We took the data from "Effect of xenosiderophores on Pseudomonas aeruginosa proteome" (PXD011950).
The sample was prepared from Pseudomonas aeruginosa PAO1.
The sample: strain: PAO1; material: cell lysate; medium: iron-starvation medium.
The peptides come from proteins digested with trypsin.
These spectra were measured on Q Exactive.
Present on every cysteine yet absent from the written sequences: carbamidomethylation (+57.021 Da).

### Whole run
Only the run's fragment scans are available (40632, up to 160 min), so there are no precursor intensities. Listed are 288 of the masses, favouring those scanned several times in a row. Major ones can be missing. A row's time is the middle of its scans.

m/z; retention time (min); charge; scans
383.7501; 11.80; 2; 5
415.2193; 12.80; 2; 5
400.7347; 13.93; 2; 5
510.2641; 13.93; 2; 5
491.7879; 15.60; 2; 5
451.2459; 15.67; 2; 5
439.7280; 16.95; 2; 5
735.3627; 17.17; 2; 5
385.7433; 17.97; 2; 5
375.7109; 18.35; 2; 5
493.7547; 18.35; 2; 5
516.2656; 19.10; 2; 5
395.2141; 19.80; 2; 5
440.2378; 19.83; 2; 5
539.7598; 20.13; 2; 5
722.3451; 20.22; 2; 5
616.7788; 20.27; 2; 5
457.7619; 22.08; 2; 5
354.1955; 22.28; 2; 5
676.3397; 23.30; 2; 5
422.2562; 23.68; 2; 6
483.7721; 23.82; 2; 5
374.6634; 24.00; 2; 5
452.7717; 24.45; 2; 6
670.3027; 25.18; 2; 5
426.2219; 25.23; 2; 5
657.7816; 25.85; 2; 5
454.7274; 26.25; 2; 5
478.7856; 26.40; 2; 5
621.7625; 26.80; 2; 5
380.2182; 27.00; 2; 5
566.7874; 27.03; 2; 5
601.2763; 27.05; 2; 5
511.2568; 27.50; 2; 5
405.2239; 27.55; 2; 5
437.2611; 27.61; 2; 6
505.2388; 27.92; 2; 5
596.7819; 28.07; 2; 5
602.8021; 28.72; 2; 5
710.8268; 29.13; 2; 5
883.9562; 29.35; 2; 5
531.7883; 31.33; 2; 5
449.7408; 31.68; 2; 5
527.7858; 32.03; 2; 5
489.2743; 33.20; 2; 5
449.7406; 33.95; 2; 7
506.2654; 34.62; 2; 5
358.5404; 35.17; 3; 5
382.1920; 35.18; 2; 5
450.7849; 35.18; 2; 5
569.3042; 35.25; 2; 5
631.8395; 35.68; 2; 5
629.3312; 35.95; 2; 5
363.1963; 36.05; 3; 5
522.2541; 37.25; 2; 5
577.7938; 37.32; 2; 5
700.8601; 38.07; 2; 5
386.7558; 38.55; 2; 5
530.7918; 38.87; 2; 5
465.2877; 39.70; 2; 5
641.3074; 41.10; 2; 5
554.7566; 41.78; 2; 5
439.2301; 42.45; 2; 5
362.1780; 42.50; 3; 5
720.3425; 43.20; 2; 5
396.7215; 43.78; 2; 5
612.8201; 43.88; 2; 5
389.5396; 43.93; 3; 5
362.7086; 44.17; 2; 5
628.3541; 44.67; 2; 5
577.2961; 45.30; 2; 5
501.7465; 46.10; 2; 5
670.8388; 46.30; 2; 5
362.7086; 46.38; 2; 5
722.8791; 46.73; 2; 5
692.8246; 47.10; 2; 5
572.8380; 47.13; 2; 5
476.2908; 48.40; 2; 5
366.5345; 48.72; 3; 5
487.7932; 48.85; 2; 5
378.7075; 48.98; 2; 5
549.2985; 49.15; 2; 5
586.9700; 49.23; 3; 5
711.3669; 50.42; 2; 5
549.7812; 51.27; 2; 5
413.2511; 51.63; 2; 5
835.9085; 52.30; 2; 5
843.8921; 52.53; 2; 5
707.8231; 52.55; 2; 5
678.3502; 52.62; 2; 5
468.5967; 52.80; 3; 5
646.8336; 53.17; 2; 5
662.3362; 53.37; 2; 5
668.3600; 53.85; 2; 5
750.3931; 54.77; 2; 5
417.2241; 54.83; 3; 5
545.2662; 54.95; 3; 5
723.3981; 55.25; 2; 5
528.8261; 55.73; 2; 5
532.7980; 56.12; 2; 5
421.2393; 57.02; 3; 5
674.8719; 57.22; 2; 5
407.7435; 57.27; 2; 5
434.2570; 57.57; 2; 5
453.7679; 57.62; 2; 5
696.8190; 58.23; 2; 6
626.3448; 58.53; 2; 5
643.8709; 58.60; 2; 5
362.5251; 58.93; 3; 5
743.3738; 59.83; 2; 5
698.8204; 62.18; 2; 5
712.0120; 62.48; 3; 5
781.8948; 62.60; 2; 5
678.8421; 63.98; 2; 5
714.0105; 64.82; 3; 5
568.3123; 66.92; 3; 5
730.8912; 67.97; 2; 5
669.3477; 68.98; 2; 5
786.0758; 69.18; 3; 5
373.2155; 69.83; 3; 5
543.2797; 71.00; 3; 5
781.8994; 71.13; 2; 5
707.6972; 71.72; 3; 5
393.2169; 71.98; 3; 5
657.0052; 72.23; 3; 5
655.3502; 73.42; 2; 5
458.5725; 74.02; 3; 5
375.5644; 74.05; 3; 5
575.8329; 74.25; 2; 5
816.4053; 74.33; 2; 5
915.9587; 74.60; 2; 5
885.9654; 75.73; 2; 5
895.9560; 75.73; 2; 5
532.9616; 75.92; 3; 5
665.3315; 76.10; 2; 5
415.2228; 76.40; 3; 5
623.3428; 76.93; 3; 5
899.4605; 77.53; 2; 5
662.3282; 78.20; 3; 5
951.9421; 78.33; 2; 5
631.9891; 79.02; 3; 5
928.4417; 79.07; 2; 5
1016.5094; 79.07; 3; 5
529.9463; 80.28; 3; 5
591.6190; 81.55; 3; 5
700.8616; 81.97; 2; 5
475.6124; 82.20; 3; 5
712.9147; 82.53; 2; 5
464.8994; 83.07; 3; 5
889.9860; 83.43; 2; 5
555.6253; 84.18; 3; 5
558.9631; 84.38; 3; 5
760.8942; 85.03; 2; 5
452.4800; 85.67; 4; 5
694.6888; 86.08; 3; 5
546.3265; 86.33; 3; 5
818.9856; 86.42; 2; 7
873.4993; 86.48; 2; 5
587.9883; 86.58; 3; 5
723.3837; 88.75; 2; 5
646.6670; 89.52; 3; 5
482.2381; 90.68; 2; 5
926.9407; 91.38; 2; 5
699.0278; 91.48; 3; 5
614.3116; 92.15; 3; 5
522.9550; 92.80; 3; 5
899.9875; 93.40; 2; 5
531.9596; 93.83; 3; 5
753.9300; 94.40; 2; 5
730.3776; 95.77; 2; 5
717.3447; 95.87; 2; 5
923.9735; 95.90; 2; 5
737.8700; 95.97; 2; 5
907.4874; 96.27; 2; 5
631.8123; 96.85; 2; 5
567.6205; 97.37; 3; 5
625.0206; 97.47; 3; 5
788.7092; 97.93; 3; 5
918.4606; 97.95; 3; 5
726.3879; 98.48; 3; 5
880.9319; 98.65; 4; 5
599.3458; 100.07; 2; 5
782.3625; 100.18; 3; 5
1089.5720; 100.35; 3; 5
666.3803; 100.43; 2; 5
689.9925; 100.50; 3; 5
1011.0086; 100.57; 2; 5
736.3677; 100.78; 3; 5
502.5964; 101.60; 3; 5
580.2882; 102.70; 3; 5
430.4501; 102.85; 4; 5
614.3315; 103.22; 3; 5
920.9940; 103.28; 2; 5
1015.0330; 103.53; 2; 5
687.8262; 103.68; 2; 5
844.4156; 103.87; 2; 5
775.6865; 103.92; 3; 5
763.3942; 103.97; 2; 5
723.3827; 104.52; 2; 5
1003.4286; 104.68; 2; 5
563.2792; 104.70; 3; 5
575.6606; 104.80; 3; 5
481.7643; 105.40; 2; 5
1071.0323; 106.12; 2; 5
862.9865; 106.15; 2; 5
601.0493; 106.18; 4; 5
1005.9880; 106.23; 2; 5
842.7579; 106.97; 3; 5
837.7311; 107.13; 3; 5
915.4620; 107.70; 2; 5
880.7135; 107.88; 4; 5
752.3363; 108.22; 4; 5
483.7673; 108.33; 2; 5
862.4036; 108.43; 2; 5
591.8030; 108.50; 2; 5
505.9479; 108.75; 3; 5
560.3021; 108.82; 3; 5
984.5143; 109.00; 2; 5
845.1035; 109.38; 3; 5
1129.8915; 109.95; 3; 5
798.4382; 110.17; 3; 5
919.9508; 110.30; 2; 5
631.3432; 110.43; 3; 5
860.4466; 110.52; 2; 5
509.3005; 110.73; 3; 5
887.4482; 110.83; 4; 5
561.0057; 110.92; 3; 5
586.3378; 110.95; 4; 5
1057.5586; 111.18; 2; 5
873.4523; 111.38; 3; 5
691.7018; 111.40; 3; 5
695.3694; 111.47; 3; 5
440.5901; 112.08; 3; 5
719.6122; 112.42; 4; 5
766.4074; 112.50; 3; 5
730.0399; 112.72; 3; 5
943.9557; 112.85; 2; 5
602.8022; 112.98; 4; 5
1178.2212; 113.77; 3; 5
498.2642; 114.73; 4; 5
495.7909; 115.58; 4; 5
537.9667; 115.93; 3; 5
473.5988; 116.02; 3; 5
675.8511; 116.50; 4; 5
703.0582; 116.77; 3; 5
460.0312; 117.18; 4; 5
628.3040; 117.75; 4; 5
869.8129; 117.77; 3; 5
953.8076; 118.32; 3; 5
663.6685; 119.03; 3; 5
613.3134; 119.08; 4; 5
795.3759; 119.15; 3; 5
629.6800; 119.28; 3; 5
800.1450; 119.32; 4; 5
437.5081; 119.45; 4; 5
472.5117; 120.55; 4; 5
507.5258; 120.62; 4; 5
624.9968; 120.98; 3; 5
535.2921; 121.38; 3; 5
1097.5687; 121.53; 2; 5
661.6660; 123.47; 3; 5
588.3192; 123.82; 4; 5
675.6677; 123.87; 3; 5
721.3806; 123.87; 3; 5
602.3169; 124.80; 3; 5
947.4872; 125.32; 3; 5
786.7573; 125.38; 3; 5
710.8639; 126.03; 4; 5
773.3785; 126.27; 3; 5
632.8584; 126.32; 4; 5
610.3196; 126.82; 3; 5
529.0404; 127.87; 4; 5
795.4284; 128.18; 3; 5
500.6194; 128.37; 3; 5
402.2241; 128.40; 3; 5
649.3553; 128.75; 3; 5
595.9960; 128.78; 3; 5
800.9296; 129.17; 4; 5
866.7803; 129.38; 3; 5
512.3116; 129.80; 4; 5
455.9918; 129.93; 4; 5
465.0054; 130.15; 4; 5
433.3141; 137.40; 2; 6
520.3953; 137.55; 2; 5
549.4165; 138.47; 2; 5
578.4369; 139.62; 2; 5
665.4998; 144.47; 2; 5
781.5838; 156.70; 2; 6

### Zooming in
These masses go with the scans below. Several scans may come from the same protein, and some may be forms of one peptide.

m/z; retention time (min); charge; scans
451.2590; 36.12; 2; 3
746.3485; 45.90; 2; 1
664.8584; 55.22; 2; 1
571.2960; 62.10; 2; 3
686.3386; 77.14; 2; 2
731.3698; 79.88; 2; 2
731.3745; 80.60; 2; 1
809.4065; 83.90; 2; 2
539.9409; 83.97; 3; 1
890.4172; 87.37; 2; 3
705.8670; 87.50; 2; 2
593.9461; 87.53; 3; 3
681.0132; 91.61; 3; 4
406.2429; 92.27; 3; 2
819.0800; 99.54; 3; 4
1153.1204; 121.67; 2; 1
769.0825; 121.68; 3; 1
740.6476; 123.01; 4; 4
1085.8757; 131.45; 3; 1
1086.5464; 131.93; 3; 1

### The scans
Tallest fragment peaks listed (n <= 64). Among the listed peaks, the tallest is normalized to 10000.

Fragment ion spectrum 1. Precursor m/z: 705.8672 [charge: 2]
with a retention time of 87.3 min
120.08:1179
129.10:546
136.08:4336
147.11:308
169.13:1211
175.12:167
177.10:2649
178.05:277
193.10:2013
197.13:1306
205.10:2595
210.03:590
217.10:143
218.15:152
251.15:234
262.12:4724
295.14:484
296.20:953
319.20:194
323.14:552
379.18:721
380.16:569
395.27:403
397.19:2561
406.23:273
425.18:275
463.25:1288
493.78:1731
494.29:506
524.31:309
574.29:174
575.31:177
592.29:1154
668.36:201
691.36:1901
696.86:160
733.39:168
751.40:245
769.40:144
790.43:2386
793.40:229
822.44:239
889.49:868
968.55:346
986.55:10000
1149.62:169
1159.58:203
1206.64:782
Proposed sequence: GFGYPVVVEGSTAK
ID confidence: 0.99
Peak labels: 120.08: imm(F), 129.10: y1-H2O, 136.08: imm(Y), 147.11: y1, 169.13: internal PV-CO, 177.10: a2, 197.13: internal PV, 205.10: b2, 218.15: y2, 262.12: b3, 296.20: internal PVV, 319.20: y3, 395.27: internal PVVV, 397.19: a4, 406.23: y4, 425.18: b4, 463.25: y5, 493.78: y10^2, 524.31: internal PVVVE, 574.29: y6-H2O, 575.31: y11^2, 592.29: y6, 691.36: y7, 696.86: p-H2O^2, 790.43: y8, 889.49: y9, 986.55: y10, 1149.62: y11, 1206.64: y12

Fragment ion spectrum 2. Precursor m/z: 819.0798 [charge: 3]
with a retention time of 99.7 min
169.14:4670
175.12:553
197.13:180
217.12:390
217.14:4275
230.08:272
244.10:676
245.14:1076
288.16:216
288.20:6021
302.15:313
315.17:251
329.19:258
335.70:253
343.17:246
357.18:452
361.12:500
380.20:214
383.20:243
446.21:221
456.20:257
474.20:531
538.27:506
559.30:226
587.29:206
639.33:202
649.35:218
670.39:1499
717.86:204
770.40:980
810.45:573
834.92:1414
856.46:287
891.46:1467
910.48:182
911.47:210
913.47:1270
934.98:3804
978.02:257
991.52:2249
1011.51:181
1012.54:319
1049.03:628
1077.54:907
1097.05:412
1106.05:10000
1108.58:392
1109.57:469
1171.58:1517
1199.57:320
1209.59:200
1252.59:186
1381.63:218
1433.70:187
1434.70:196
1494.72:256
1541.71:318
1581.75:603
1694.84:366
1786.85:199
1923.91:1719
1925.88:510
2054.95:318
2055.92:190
Proposed sequence: LMGGDLSLENQREVGGEPVADIR
ID confidence: 0.99
Peak labels: 288.20: y2, 302.15: b3, 357.18: internal LEN, 361.12: internal MGGD, 456.20: b5-H2O, 474.20: b5, 587.29: b6, 649.35: y12^2, 670.39: y6, 770.40: y14^2, 834.92: y15^2, 856.46: y8, 891.46: y16^2, 913.47: y9, 934.98: y17^2, 991.52: y18^2, 1012.54: y10, 1049.03: y19^2, 1077.54: y20^2, 1097.05: y21-H2O^2, 1106.05: y21^2, 1171.58: y22^2

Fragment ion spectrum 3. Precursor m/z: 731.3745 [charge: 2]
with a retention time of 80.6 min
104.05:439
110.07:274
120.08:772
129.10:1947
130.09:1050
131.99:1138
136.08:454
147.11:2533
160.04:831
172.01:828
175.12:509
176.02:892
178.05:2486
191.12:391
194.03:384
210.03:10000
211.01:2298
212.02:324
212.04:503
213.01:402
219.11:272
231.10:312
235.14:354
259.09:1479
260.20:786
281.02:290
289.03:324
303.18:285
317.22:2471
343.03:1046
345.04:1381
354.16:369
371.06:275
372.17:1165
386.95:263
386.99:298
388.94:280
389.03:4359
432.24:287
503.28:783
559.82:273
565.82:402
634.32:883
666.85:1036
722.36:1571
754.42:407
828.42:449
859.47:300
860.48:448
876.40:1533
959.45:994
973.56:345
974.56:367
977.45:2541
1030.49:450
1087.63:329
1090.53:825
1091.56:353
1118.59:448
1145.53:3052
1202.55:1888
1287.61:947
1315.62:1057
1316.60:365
Proposed sequence: ESDRIQVMADGLK
ID confidence: 0.99
Peak labels: 104.05: imm(M), 129.10: y1-H2O, 130.09: y1-NH3, 147.11: y1, 260.20: y2, 317.22: y3, 432.24: y4, 503.28: y5, 565.82: y10^2, 634.32: y6, 666.85: y12^2, 722.36: p-H2O^2, 828.42: b7, 959.45: b8, 1030.49: b9, 1145.53: b10, 1202.55: b11, 1315.62: b12

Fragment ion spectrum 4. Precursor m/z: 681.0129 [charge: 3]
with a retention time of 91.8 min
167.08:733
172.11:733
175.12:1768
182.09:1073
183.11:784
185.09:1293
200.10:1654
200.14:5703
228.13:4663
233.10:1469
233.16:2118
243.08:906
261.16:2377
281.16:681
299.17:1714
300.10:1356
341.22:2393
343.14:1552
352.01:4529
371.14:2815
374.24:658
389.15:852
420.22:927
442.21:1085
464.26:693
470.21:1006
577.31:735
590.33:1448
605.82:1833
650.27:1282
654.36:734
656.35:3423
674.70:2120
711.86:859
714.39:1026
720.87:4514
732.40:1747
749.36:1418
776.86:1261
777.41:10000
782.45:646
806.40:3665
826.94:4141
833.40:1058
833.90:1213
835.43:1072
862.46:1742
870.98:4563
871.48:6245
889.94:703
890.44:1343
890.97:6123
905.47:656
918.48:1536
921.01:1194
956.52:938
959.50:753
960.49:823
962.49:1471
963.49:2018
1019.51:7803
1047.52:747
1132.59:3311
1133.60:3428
Proposed sequence: EMGAVIETGPEGRPPMTIR
ID confidence: 0.99
Peak labels: 175.12: y1, 228.13: internal GAV, 233.10: a2, 243.08: b2-H2O, 300.10: b3-H2O, 341.22: internal GAVI, 371.14: b4-H2O, 389.15: b4, 464.26: y8^2, 470.21: b5-H2O, 577.31: y10^2, 605.82: y11^2, 656.35: y12^2, 711.86: y13-H2O^2, 714.39: y6, 720.87: y13^2, 777.41: y14^2, 826.94: y15^2, 862.46: y16^2, 890.97: y17^2

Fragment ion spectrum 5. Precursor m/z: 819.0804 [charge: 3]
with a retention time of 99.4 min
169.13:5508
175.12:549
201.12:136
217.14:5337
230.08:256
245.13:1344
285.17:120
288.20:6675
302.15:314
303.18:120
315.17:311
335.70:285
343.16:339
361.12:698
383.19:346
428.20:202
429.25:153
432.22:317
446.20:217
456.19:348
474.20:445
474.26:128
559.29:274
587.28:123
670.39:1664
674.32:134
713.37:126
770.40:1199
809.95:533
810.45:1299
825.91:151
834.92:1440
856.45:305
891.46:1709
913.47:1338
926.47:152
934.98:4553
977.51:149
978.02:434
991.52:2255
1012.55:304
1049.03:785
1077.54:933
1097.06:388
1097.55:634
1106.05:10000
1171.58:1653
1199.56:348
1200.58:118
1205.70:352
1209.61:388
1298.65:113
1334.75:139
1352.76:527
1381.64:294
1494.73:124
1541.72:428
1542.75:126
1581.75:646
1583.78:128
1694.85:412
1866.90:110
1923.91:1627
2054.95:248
The same precursor as scan 2 and at about the same time. The peaks in common include that scan's y15^2, y16^2, y17^2, y18^2, y19^2, y20^2, y21^2 and y22^2.
Proposed sequence: LMGGDLSLENQREVGGEPVADIR
ID confidence: 0.99
Peak labels: 175.12: y1, 201.12: internal LS, 217.14: a2, 230.08: internal GGD, 245.13: b2, 285.17: internal QR, 288.20: y2, 302.15: b3, 335.70: y6^2, 343.16: internal GGDL, 361.12: internal MGGD, 383.19: internal GEPV, 446.20: a5, 456.19: b5-H2O, 474.20: b5, 474.26: y4, 559.29: a6, 587.28: b6, 670.39: y6, 674.32: b7, 713.37: y13^2, 770.40: y14^2, 825.91: y15-H2O^2, 834.92: y15^2, 856.45: y8, 891.46: y16^2, 913.47: y9, 926.47: y17-NH3^2, 934.98: y17^2, 991.52: y18^2, 1012.55: y10, 1049.03: y19^2, 1077.54: y20^2, 1097.06: y21-H2O^2, 1097.55: y21-H2O^2 isotope, 1106.05: y21^2, 1171.58: y22^2, 1542.75: b14

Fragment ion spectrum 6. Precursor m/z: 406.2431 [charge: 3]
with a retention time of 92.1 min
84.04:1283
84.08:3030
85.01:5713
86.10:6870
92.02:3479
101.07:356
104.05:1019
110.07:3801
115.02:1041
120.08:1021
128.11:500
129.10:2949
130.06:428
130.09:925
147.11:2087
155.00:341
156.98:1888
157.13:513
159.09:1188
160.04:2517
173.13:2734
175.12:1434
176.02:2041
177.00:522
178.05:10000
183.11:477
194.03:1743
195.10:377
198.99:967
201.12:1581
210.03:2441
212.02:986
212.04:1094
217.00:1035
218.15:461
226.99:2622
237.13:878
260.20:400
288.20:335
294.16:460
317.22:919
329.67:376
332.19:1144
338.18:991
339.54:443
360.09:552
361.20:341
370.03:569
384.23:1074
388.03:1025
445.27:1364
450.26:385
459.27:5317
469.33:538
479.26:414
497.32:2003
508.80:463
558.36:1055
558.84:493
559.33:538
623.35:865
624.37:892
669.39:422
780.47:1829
Proposed sequence: VTVHGVGLHGLK
ID confidence: 0.99
Peak labels: 84.08: imm(K-NH3), 86.10: imm(L/I), 110.07: imm(H), 129.10: y1-H2O, 130.09: y1-NH3, 147.11: y1, 173.13: a2, 183.11: b2-H2O, 201.12: b2, 260.20: y2, 294.16: internal VHG, 317.22: y3, 338.18: internal TVH, 339.54: y10^3, 459.27: y9^2, 479.26: b10^2, 508.80: y10^2, 559.33: y11^2, 624.37: y6, 780.47: y8

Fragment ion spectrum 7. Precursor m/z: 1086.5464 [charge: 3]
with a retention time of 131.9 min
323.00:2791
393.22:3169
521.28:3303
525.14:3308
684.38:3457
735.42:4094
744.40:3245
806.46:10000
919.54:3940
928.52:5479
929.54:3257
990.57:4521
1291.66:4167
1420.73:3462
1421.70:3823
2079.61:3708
Proposed sequence: SIMLGSLAEGTTEVEGFLEGEDALATIQAFR with an M+2 precursor
ID confidence: 0.90
Peak labels: 393.22: y3, 521.28: y4, 684.38: b7-H2O, 735.42: y6, 806.46: y7, 919.54: y8, 990.57: y9, 1291.66: y12, 1420.73: y13

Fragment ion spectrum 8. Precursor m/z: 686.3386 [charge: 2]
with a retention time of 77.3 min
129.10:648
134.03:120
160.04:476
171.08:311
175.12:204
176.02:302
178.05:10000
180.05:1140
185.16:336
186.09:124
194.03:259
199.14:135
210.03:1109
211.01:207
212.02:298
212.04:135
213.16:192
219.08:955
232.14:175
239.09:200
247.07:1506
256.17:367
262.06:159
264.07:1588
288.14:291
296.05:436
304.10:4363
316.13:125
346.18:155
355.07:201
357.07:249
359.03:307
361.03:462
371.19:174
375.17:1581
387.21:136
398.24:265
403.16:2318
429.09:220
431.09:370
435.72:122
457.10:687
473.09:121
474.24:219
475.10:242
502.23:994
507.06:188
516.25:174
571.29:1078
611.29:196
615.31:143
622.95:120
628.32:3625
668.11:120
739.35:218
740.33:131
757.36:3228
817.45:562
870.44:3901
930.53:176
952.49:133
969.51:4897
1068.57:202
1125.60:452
Proposed sequence: DMGVVIEGPQNGR
ID confidence: 0.99
Peak labels: 175.12: y1, 185.16: internal VI-CO, 199.14: internal VV, 213.16: internal VI, 219.08: a2, 232.14: y2, 247.07: b2, 256.17: internal GVV, 288.14: internal MGV, 304.10: b3, 346.18: y3, 375.17: a4, 387.21: internal MGVV, 403.16: b4, 435.72: y8^2, 474.24: y4, 502.23: b5, 571.29: y5, 611.29: y6-NH3, 615.31: b6, 628.32: y6, 739.35: y7-H2O, 740.33: y7-NH3, 757.36: y7, 870.44: y8, 952.49: y9-NH3, 969.51: y9, 1068.57: y10, 1125.60: y11

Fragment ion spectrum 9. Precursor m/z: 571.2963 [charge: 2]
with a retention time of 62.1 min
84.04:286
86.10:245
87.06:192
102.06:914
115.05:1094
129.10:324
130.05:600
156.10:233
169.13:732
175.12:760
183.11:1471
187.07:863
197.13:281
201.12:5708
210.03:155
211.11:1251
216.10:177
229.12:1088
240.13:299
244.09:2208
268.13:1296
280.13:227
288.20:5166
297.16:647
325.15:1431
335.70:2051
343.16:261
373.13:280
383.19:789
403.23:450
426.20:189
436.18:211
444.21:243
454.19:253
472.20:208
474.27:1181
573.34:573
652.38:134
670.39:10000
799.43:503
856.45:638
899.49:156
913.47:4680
Compared with scan 2, the neutral mass is about 1313.64 Da lighter. Recurring here: scan 2's y2, y6, y8 and y9.
Proposed sequence: EVGGEPVADIR
ID confidence: 0.99
Peak labels: 84.04: imm(E-H2O), 86.10: imm(L/I), 87.06: internal GG-CO, 102.06: a1, 115.05: internal GG, 169.13: internal PV-CO, 175.12: y1, 187.07: internal GE, 197.13: internal PV, 201.12: a2, 211.11: b2-H2O, 229.12: b2, 244.09: internal GGE, 268.13: b3-H2O, 288.20: y2, 325.15: b4-H2O, 335.70: y6^2, 343.16: b4, 383.19: internal GEPV, 403.23: y3, 444.21: a5, 454.19: b5-H2O, 472.20: b5, 474.27: y4, 573.34: y5, 652.38: y6-H2O, 670.39: y6, 799.43: y7, 856.45: y8, 913.47: y9

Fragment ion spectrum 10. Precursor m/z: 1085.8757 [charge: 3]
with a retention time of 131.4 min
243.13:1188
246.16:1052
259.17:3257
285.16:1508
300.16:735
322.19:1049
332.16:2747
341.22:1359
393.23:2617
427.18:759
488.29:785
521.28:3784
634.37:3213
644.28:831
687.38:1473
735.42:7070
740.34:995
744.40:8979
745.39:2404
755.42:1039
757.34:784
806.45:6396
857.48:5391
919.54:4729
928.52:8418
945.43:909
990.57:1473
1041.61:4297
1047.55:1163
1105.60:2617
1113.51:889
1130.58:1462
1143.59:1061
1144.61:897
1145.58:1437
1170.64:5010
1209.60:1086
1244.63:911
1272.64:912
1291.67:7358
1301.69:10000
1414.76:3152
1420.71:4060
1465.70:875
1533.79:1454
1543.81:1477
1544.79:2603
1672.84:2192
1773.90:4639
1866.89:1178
Proposed sequence: SIMLGSLAEGTTEVEGFLEGEDALATIQAFR
ID confidence: 0.90
Peak labels: 300.16: internal LEG, 322.19: y2, 332.16: b3, 393.23: y3, 521.28: y4, 634.37: y5, 735.42: y6, 755.42: b8-H2O, 806.45: y7, 919.54: y8, 990.57: y9, 1105.60: y10, 1143.59: b12-H2O, 1291.67: y12, 1420.71: y13, 1533.79: y14

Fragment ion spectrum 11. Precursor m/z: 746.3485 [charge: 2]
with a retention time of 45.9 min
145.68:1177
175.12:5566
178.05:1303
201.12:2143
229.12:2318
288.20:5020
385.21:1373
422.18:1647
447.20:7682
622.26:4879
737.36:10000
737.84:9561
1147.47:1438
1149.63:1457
Proposed sequence: EVVGVDRDAESCR
ID confidence: 0.95
Peak labels: 175.12: y1, 201.12: a2, 229.12: b2, 385.21: b4, 422.18: y3, 447.20: y7^2, 622.26: y5, 737.84: p-NH3^2, 1147.47: y10-NH3

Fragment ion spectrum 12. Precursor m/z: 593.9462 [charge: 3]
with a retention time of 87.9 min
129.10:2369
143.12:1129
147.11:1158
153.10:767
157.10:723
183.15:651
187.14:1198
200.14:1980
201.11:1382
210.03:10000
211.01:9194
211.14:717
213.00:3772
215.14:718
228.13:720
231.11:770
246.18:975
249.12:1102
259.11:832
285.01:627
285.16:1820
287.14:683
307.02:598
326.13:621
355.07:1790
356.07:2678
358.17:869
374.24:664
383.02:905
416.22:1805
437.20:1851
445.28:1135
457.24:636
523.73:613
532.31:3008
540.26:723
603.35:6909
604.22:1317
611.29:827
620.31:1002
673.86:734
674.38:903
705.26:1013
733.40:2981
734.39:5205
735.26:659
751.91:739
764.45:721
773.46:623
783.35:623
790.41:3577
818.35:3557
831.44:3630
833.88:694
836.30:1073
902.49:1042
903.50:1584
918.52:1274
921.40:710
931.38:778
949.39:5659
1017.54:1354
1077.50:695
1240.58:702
Proposed sequence: LTGMHYDMPMASAQVK
ID confidence: 0.99
Peak labels: 129.10: y1-H2O, 147.11: y1, 187.14: a2, 215.14: b2, 246.18: y2, 287.14: internal SAQ, 326.13: internal GMH, 358.17: internal ASAQ, 374.24: y3, 416.22: y8^2, 445.28: y4, 523.73: b9^2, 532.31: y5, 540.26: b5, 603.35: y6, 734.39: y7, 783.35: y14^2, 818.35: b7, 831.44: y8, 833.88: y15^2, 921.40: a8, 931.38: b8-H2O, 949.39: b8, 1077.50: y10, 1240.58: y11

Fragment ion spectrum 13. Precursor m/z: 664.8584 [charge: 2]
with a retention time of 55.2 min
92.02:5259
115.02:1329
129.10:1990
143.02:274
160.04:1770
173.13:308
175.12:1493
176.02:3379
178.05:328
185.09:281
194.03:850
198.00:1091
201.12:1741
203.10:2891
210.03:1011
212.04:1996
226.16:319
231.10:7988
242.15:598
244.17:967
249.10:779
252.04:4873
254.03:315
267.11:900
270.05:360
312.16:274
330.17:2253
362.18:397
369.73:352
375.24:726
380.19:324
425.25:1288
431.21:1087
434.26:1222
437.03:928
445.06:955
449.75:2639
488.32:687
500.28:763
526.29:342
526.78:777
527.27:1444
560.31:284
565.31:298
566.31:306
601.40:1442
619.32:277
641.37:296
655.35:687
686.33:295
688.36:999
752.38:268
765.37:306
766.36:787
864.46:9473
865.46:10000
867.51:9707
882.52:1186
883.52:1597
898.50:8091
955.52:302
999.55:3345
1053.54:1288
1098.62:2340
Proposed sequence: TEVTPLQQSTPK
ID confidence: 0.99
Peak labels: 129.10: y1-H2O, 203.10: a2, 226.16: y2-H2O, 231.10: b2, 244.17: y2, 312.16: b3-H2O, 330.17: b3, 431.21: b4, 449.75: y8^2, 500.28: y9^2, 560.31: y5, 688.36: y6, 752.38: b7-NH3, 898.50: y8, 999.55: y9, 1098.62: y10

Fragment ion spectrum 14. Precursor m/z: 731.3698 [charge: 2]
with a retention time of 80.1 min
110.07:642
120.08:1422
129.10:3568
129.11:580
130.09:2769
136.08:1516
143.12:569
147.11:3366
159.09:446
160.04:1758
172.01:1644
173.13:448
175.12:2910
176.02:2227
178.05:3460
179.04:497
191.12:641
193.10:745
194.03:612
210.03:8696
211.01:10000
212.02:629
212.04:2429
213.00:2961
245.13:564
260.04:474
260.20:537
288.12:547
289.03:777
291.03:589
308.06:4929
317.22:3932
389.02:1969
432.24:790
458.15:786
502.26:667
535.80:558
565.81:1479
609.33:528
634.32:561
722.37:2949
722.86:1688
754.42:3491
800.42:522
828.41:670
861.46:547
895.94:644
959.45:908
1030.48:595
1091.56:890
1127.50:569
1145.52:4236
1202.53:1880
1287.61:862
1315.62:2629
The same precursor as scan 3. The peaks in common include that scan's b11, b12, y1, y2, y3, y4, y6 and y10^2.
Proposed sequence: ESDRIQVMADGLK
ID confidence: 0.99
Peak labels: 129.10: y1-H2O, 130.09: y1-NH3, 147.11: y1, 260.20: y2, 317.22: y3, 432.24: y4, 565.81: y10^2, 634.32: y6, 722.37: p-H2O^2, 722.86: p-NH3^2, 800.42: a7, 828.41: b7, 861.46: y8, 959.45: b8, 1030.48: b9, 1127.50: b10-H2O, 1145.52: b10, 1202.53: b11, 1315.62: b12

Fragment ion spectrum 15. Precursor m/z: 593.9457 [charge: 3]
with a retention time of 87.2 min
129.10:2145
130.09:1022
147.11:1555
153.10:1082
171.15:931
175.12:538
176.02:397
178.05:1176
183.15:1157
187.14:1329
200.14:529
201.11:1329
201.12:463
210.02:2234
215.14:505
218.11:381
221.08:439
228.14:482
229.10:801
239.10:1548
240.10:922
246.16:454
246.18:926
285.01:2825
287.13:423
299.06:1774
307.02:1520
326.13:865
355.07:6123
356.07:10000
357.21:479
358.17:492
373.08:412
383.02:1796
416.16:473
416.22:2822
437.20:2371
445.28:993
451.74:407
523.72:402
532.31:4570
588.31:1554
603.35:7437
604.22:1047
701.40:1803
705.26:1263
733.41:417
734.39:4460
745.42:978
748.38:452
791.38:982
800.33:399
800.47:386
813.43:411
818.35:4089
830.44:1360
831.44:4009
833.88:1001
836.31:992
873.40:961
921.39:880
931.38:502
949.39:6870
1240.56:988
Same precursor as scan 12. The peaks in common include that scan's y4, y5, y6, y7, y8, y8^2, y11 and y15^2.
Proposed sequence: LTGMHYDMPMASAQVK
ID confidence: 0.99
Peak labels: 129.10: y1-H2O, 130.09: y1-NH3, 147.11: y1, 187.14: a2, 200.14: internal QV-CO, 201.11: internal MP-CO, 215.14: b2, 228.14: internal QV, 229.10: internal MP, 246.18: y2, 287.13: internal SAQ, 326.13: internal GMH, 357.21: y3-NH3, 358.17: internal ASAQ, 416.22: y8^2, 445.28: y4, 523.72: b9^2, 532.31: y5, 603.35: y6, 734.39: y7, 800.33: b7-H2O, 813.43: y8-H2O, 818.35: b7, 831.44: y8, 833.88: y15^2, 931.38: b8-H2O, 949.39: b8, 1240.56: y11

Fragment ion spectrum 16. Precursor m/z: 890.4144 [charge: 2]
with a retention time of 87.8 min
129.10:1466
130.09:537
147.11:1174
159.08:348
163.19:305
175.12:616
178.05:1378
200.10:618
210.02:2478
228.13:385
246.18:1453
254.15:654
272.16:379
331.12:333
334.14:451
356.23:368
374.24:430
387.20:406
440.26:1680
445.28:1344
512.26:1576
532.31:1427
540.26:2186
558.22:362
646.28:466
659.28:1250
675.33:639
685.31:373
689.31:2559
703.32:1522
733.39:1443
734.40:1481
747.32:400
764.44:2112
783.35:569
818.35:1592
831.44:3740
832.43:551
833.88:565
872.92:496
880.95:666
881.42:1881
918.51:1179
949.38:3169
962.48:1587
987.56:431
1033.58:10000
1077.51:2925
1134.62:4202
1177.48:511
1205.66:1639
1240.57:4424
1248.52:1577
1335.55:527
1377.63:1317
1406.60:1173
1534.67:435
Same neutral mass as scan 15, in a different charge state. Recurring here: that scan's y1, y2, y4, y5, y7, y8, y11 and y15^2.
Proposed sequence: LTGMHYDMPMASAQVK
ID confidence: 0.99
Peak labels: 129.10: y1-H2O, 130.09: y1-NH3, 147.11: y1, 159.08: internal TG, 200.10: internal AQ, 228.13: internal QV, 246.18: y2, 254.15: b3-H2O, 272.16: b3, 356.23: y3-H2O, 374.24: y3, 445.28: y4, 512.26: a5, 532.31: y5, 540.26: b5, 659.28: b12-H2O^2, 675.33: a6, 685.31: b6-H2O, 689.31: y12^2, 703.32: b6, 734.40: y7, 783.35: y14^2, 818.35: b7, 831.44: y8, 833.88: y15^2, 881.42: p-H2O^2, 949.38: b8, 962.48: y9, 1077.51: y10, 1177.48: b10, 1240.57: y11, 1248.52: b11, 1335.55: b12, 1377.63: y12, 1406.60: b13, 1534.67: b14
Likely interfering peptide: TDNPFATPTAPVQPPAR, 2+, precursor 890.46. Ions: 175.12: y1, 331.12: b3, 440.26: y4, 764.44: y7, 1033.58: y10

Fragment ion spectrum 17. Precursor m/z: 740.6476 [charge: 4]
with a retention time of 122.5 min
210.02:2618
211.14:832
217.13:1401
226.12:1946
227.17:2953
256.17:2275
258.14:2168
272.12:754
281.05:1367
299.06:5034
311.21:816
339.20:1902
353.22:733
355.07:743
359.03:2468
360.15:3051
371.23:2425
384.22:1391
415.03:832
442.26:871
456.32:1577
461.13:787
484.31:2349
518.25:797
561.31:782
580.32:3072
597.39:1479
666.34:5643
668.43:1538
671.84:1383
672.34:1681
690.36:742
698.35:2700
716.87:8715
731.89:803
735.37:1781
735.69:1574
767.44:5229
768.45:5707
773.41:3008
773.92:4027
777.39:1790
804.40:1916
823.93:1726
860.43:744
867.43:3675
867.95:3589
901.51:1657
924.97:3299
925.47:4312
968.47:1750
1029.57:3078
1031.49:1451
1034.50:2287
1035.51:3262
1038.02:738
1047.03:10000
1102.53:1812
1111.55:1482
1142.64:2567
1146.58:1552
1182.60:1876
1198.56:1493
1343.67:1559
Proposed sequence: LLSGLLAAQPFDSTLTGDASLSKRPMNR
ID confidence: 0.90
Peak labels: 227.17: b2, 256.17: internal LAA, 258.14: internal LSG, 353.22: b4-H2O, 360.15: internal PFD, 371.23: b4, 384.22: internal LAAQ, 456.32: a5, 484.31: b5, 580.32: y10^2, 597.39: b6, 666.34: y12^2, 668.43: b7, 698.35: y19^3, 716.87: y13^2, 773.41: y14^2, 773.92: y14^2 isotope, 823.93: y15^2, 924.97: y17^2, 925.47: y17^2 isotope, 1038.02: y19-H2O^2, 1047.03: y19^2, 1102.53: y20-NH3^2, 1146.58: y21^2

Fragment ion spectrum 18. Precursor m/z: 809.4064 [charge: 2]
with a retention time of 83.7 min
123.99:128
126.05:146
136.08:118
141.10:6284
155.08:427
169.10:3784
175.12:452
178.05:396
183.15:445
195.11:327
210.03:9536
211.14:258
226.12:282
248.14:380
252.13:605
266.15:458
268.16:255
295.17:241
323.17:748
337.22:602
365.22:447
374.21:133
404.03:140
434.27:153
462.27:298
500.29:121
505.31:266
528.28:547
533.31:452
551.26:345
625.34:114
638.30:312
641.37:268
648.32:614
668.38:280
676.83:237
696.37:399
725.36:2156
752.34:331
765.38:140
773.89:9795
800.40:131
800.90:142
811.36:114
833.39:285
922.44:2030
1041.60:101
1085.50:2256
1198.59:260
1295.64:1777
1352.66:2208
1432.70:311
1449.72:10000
Proposed sequence: APPGPIYLGNSGTSMR
ID confidence: 0.99
Peak labels: 136.08: imm(Y), 141.10: a2, 155.08: internal PG, 169.10: b2, 175.12: y1, 183.15: internal PI-CO, 195.11: internal PP, 211.14: internal PI, 248.14: b3-H2O, 252.13: internal PPG, 266.15: b3, 268.16: internal GPI, 295.17: a4, 323.17: b4, 365.22: internal PGPI, 374.21: internal PIY, 462.27: internal PPGPI, 505.31: a6, 528.28: internal PGPIY, 533.31: b6, 551.26: y5, 625.34: internal PPGPIY, 638.30: y6, 641.37: internal PGPIYL, 648.32: y12^2, 668.38: a7, 676.83: y13^2, 696.37: b7, 725.36: y14^2, 752.34: y7, 773.89: y15^2, 800.40: p-H2O^2, 800.90: p-NH3^2, 922.44: y9, 1085.50: y10, 1198.59: y11, 1295.64: y12, 1352.66: y13, 1432.70: y14-NH3, 1449.72: y14

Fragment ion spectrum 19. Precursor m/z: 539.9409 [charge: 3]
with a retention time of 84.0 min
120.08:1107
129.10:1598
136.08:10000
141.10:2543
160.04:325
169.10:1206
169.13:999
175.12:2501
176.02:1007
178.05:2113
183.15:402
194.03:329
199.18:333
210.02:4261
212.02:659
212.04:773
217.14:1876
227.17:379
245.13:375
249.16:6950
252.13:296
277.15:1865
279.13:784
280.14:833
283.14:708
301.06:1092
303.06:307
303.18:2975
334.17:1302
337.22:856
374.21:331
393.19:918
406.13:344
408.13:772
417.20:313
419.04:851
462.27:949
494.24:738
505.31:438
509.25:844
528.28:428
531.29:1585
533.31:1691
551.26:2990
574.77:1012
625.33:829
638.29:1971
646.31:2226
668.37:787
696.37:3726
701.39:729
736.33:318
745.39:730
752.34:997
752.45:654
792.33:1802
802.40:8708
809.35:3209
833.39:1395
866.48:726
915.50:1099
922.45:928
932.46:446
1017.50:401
The same neutral mass as scan 18, at another charge and at about the same time. Recurring here: scan 18's b2, b6, b7, y1, y5, y6, y7 and y9.
Proposed sequence: APPGPIYLGNSGTSMR
ID confidence: 0.99
Peak labels: 136.08: imm(Y), 141.10: a2, 169.10: b2, 175.12: y1, 252.13: internal PPG, 334.17: internal YLG, 374.21: internal PIY, 393.19: y3, 462.27: internal PPGPI, 494.24: y4, 505.31: a6, 528.28: internal PGPIY, 533.31: b6, 551.26: y5, 625.33: internal PPGPIY, 638.29: y6, 668.37: a7, 696.37: b7, 752.34: y7, 792.33: y8-NH3, 809.35: y8, 866.48: b9, 922.45: y9

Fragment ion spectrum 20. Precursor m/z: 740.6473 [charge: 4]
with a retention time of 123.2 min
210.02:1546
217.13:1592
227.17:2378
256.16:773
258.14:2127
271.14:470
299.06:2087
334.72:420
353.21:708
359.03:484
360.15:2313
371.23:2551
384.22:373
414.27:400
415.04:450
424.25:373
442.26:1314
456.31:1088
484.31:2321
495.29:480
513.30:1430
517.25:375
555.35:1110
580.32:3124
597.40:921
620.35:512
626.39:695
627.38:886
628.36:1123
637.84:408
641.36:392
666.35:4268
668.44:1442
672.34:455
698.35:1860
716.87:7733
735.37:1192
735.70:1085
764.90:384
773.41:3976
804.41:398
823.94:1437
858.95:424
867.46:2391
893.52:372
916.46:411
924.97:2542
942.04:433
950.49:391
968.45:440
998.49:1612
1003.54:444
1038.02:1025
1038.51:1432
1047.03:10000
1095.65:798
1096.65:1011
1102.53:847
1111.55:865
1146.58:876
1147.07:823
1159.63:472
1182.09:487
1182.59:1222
Same precursor as scan 17. The peaks in common include that scan's y12^2, y13^2, y14^2, y15^2, y17^2, y19^2, y19^3 and y21^2.
Proposed sequence: LLSGLLAAQPFDSTLTGDASLSKRPMNR
ID confidence: 0.99
Peak labels: 227.17: b2, 256.16: internal LAA, 258.14: internal LSG, 271.14: internal AAQ, 353.21: b4-H2O, 360.15: internal PFD, 371.23: b4, 384.22: internal LAAQ, 456.31: a5, 484.31: b5, 517.25: y4, 580.32: y10^2, 597.40: b6, 637.84: y11^2, 666.35: y12^2, 668.44: b7, 698.35: y19^3, 716.87: y13^2, 764.90: y14-NH3^2, 773.41: y14^2, 823.94: y15^2, 858.95: y16-NH3^2, 867.46: y16^2, 916.46: y17-NH3^2, 924.97: y17^2, 998.49: y18^2, 1038.02: y19-H2O^2, 1038.51: y19-NH3^2, 1047.03: y19^2, 1102.53: y20-NH3^2, 1146.58: y21^2, 1159.63: y10, 1182.09: y22^2, 1182.59: y22^2 isotope

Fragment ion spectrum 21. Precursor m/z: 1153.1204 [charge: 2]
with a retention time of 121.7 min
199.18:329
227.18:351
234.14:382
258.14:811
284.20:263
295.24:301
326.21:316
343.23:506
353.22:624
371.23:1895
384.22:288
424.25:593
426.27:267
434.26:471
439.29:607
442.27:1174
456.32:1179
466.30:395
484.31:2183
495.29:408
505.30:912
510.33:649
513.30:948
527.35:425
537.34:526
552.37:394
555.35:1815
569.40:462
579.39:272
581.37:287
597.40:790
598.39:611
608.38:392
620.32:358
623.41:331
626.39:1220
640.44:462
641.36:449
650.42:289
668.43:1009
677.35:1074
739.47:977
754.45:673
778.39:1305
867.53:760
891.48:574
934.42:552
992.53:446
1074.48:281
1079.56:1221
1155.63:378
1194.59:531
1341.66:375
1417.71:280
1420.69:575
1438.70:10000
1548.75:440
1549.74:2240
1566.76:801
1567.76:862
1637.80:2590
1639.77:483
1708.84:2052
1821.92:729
Relative to scan 20, the neutral mass is about 654.33 Da lighter. The peaks in common include that scan's b2, b4, b5, b6 and b7. Shifted by that mass: that scan's y10 to 505.30 (y5 here).
Proposed sequence: LLSGLLAAQPFDSTLTGDASLSK
ID confidence: 0.99
Peak labels: 199.18: a2, 227.18: b2, 234.14: y2, 258.14: internal LSG, 284.20: internal GLL, 343.23: a4, 353.22: b4-H2O, 371.23: b4, 384.22: internal LAAQ, 434.26: y4, 456.32: a5, 466.30: b5-H2O, 484.31: b5, 505.30: y5, 569.40: a6, 579.39: b6-H2O, 597.40: b6, 620.32: y6, 640.44: a7, 650.42: b7-H2O, 668.43: b7, 677.35: y7, 739.47: b8, 778.39: y8, 867.53: b9, 891.48: y9, 992.53: y10, 1079.56: y11, 1194.59: y12, 1341.66: y13, 1420.69: y14-H2O, 1438.70: y14, 1548.75: y15-H2O, 1549.74: y15-NH3, 1566.76: y15, 1567.76: y15 isotope, 1637.80: y16, 1708.84: y17, 1821.92: y18

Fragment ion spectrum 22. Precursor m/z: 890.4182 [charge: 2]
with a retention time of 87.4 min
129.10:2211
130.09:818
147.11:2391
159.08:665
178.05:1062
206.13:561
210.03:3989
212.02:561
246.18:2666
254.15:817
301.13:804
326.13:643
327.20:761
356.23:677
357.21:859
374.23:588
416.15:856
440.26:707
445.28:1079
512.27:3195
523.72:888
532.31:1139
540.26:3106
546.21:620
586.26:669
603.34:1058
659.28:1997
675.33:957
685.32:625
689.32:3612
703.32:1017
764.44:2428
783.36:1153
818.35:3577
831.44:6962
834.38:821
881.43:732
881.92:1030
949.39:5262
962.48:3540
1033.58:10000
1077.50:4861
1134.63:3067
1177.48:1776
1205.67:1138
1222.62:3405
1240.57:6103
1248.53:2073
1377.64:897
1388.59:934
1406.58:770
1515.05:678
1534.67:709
Same neutral mass as scan 12, in a different charge state. The peaks in common include that scan's y3, y4, y5, y6, y8, y10, y11 and y14^2.
Proposed sequence: LTGMHYDMPMASAQVK
ID confidence: 0.99
Peak labels: 129.10: y1-H2O, 130.09: y1-NH3, 147.11: y1, 159.08: internal TG, 246.18: y2, 254.15: b3-H2O, 301.13: internal HY, 326.13: internal GMH, 356.23: y3-H2O, 357.21: y3-NH3, 374.23: y3, 416.15: internal HYD, 445.28: y4, 512.27: a5, 523.72: b9^2, 532.31: y5, 540.26: b5, 586.26: internal PMASAQ, 603.34: y6, 659.28: b12-H2O^2, 675.33: a6, 685.32: b6-H2O, 689.32: y12^2, 703.32: b6, 783.36: y14^2, 818.35: b7, 831.44: y8, 949.39: b8, 962.48: y9, 1077.50: y10, 1177.48: b10, 1240.57: y11, 1248.53: b11, 1377.64: y12, 1388.59: b13-H2O, 1406.58: b13, 1534.67: b14
Likely interfering peptide: TDNPFATPTAPVQPPAR, 2+, precursor 890.46. Ions: 440.26: y4, 764.44: y7, 1033.58: y10, 1134.63: y11, 1205.67: y12

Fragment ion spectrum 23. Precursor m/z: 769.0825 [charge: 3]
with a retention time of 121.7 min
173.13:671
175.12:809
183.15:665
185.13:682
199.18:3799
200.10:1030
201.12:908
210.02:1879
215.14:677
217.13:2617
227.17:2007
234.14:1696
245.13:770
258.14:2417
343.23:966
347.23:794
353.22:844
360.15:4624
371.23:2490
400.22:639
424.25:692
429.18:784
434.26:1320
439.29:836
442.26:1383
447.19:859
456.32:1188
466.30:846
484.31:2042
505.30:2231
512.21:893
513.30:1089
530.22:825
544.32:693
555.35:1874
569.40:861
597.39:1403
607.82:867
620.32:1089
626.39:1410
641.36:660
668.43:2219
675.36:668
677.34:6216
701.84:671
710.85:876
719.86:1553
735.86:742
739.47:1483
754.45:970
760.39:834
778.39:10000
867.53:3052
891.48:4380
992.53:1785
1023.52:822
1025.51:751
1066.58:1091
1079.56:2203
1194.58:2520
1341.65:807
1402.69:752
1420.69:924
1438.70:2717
Same neutral mass as scan 21, in a different charge state and at about the same time. Shared peaks include scan 21's y7, y8, y9, y10, y11, y12, y13 and y14.
Proposed sequence: LLSGLLAAQPFDSTLTGDASLSK
ID confidence: 0.99
Peak labels: 173.13: internal LS-CO, 185.13: internal LA, 199.18: a2, 200.10: internal AQ, 201.12: internal LS, 215.14: internal TL, 217.13: internal PF-CO, 227.17: b2, 234.14: y2, 245.13: internal PF, 258.14: internal LSG, 343.23: a4, 347.23: y3, 353.22: b4-H2O, 360.15: internal PFD, 371.23: b4, 434.26: y4, 447.19: internal PFDS, 456.32: a5, 466.30: b5-H2O, 484.31: b5, 505.30: y5, 569.40: a6, 597.39: b6, 620.32: y6, 668.43: b7, 677.34: y7, 710.85: y14-H2O^2, 719.86: y14^2, 739.47: b8, 760.39: y8-H2O, 778.39: y8, 867.53: b9, 891.48: y9, 992.53: y10, 1079.56: y11, 1194.58: y12, 1341.65: y13, 1420.69: y14-H2O, 1438.70: y14

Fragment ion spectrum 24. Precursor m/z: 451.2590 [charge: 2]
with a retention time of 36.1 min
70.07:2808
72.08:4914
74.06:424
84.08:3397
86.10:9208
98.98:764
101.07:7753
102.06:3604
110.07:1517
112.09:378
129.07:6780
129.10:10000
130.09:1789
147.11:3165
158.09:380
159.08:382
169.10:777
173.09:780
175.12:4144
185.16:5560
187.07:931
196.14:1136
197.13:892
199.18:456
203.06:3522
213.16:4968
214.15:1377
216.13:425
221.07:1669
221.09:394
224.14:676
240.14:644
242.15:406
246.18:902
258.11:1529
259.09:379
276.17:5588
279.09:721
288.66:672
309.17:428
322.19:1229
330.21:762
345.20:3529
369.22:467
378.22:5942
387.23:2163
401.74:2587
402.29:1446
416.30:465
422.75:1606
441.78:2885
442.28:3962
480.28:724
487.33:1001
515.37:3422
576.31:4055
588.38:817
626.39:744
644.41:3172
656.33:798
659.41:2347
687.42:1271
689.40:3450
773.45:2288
Proposed sequence: GAEELRVK
ID confidence: 0.99
Peak labels: 72.08: imm(V), 84.08: imm(K-NH3), 86.10: imm(L/I), 101.07: a2, 102.06: imm(E), 112.09: imm(R-NH3), 129.07: b2, 129.10: y1-H2O, 130.09: y1-NH3, 147.11: y1, 246.18: y2, 258.11: b3, 378.22: y6-H2O^2, 387.23: y6^2, 402.29: y3, 422.75: y7^2, 515.37: y4, 644.41: y5, 656.33: b6, 773.45: y6

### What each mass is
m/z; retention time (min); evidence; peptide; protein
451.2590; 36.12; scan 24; GAEELRVK; aroA
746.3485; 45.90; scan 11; EVVGVDRDAESCR; aroA
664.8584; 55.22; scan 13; TEVTPLQQSTPK; aroA
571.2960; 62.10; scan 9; EVGGEPVADIR; aroA
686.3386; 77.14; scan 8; DMGVVIEGPQNGR; aroA
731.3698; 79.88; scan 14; ESDRIQVMADGLK; aroA
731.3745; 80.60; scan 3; ESDRIQVMADGLK; aroA
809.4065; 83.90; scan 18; APPGPIYLGNSGTSMR; aroA
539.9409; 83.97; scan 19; APPGPIYLGNSGTSMR; aroA
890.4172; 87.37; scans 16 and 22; LTGMHYDMPMASAQVK; aroA
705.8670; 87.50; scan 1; GFGYPVVVEGSTAK; aroA
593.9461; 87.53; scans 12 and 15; LTGMHYDMPMASAQVK; aroA
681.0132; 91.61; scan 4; EMGAVIETGPEGRPPMTIR; aroA
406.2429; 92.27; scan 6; VTVHGVGLHGLK; aroA
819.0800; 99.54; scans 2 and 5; LMGGDLSLENQREVGGEPVADIR; aroA
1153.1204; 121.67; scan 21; LLSGLLAAQPFDSTLTGDASLSK; aroA
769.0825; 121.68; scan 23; LLSGLLAAQPFDSTLTGDASLSK; aroA
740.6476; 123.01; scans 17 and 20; LLSGLLAAQPFDSTLTGDASLSKRPMNR; aroA
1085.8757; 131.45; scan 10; SIMLGSLAEGTTEVEGFLEGEDALATIQAFR; aroA
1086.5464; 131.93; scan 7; SIMLGSLAEGTTEVEGFLEGEDALATIQAFR with an M+2 precursor; aroA

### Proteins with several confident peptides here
- Scans 1, 2, 3, 4, 5, 6, 7, 8, 9, 10, 11, 12, 13, 14, 15, 16, 17, 18, 19, 20, 21, 22, 23 and 24: 15 peptides of 3-phosphoshikimate 1-carboxyvinyltransferase (aroA, A0A5E5R794). These scans cover residues 2-13, 41-53, 339-438, 445-463, 468-483, 515-528, 584-606 and 647-667 of its 746 residues.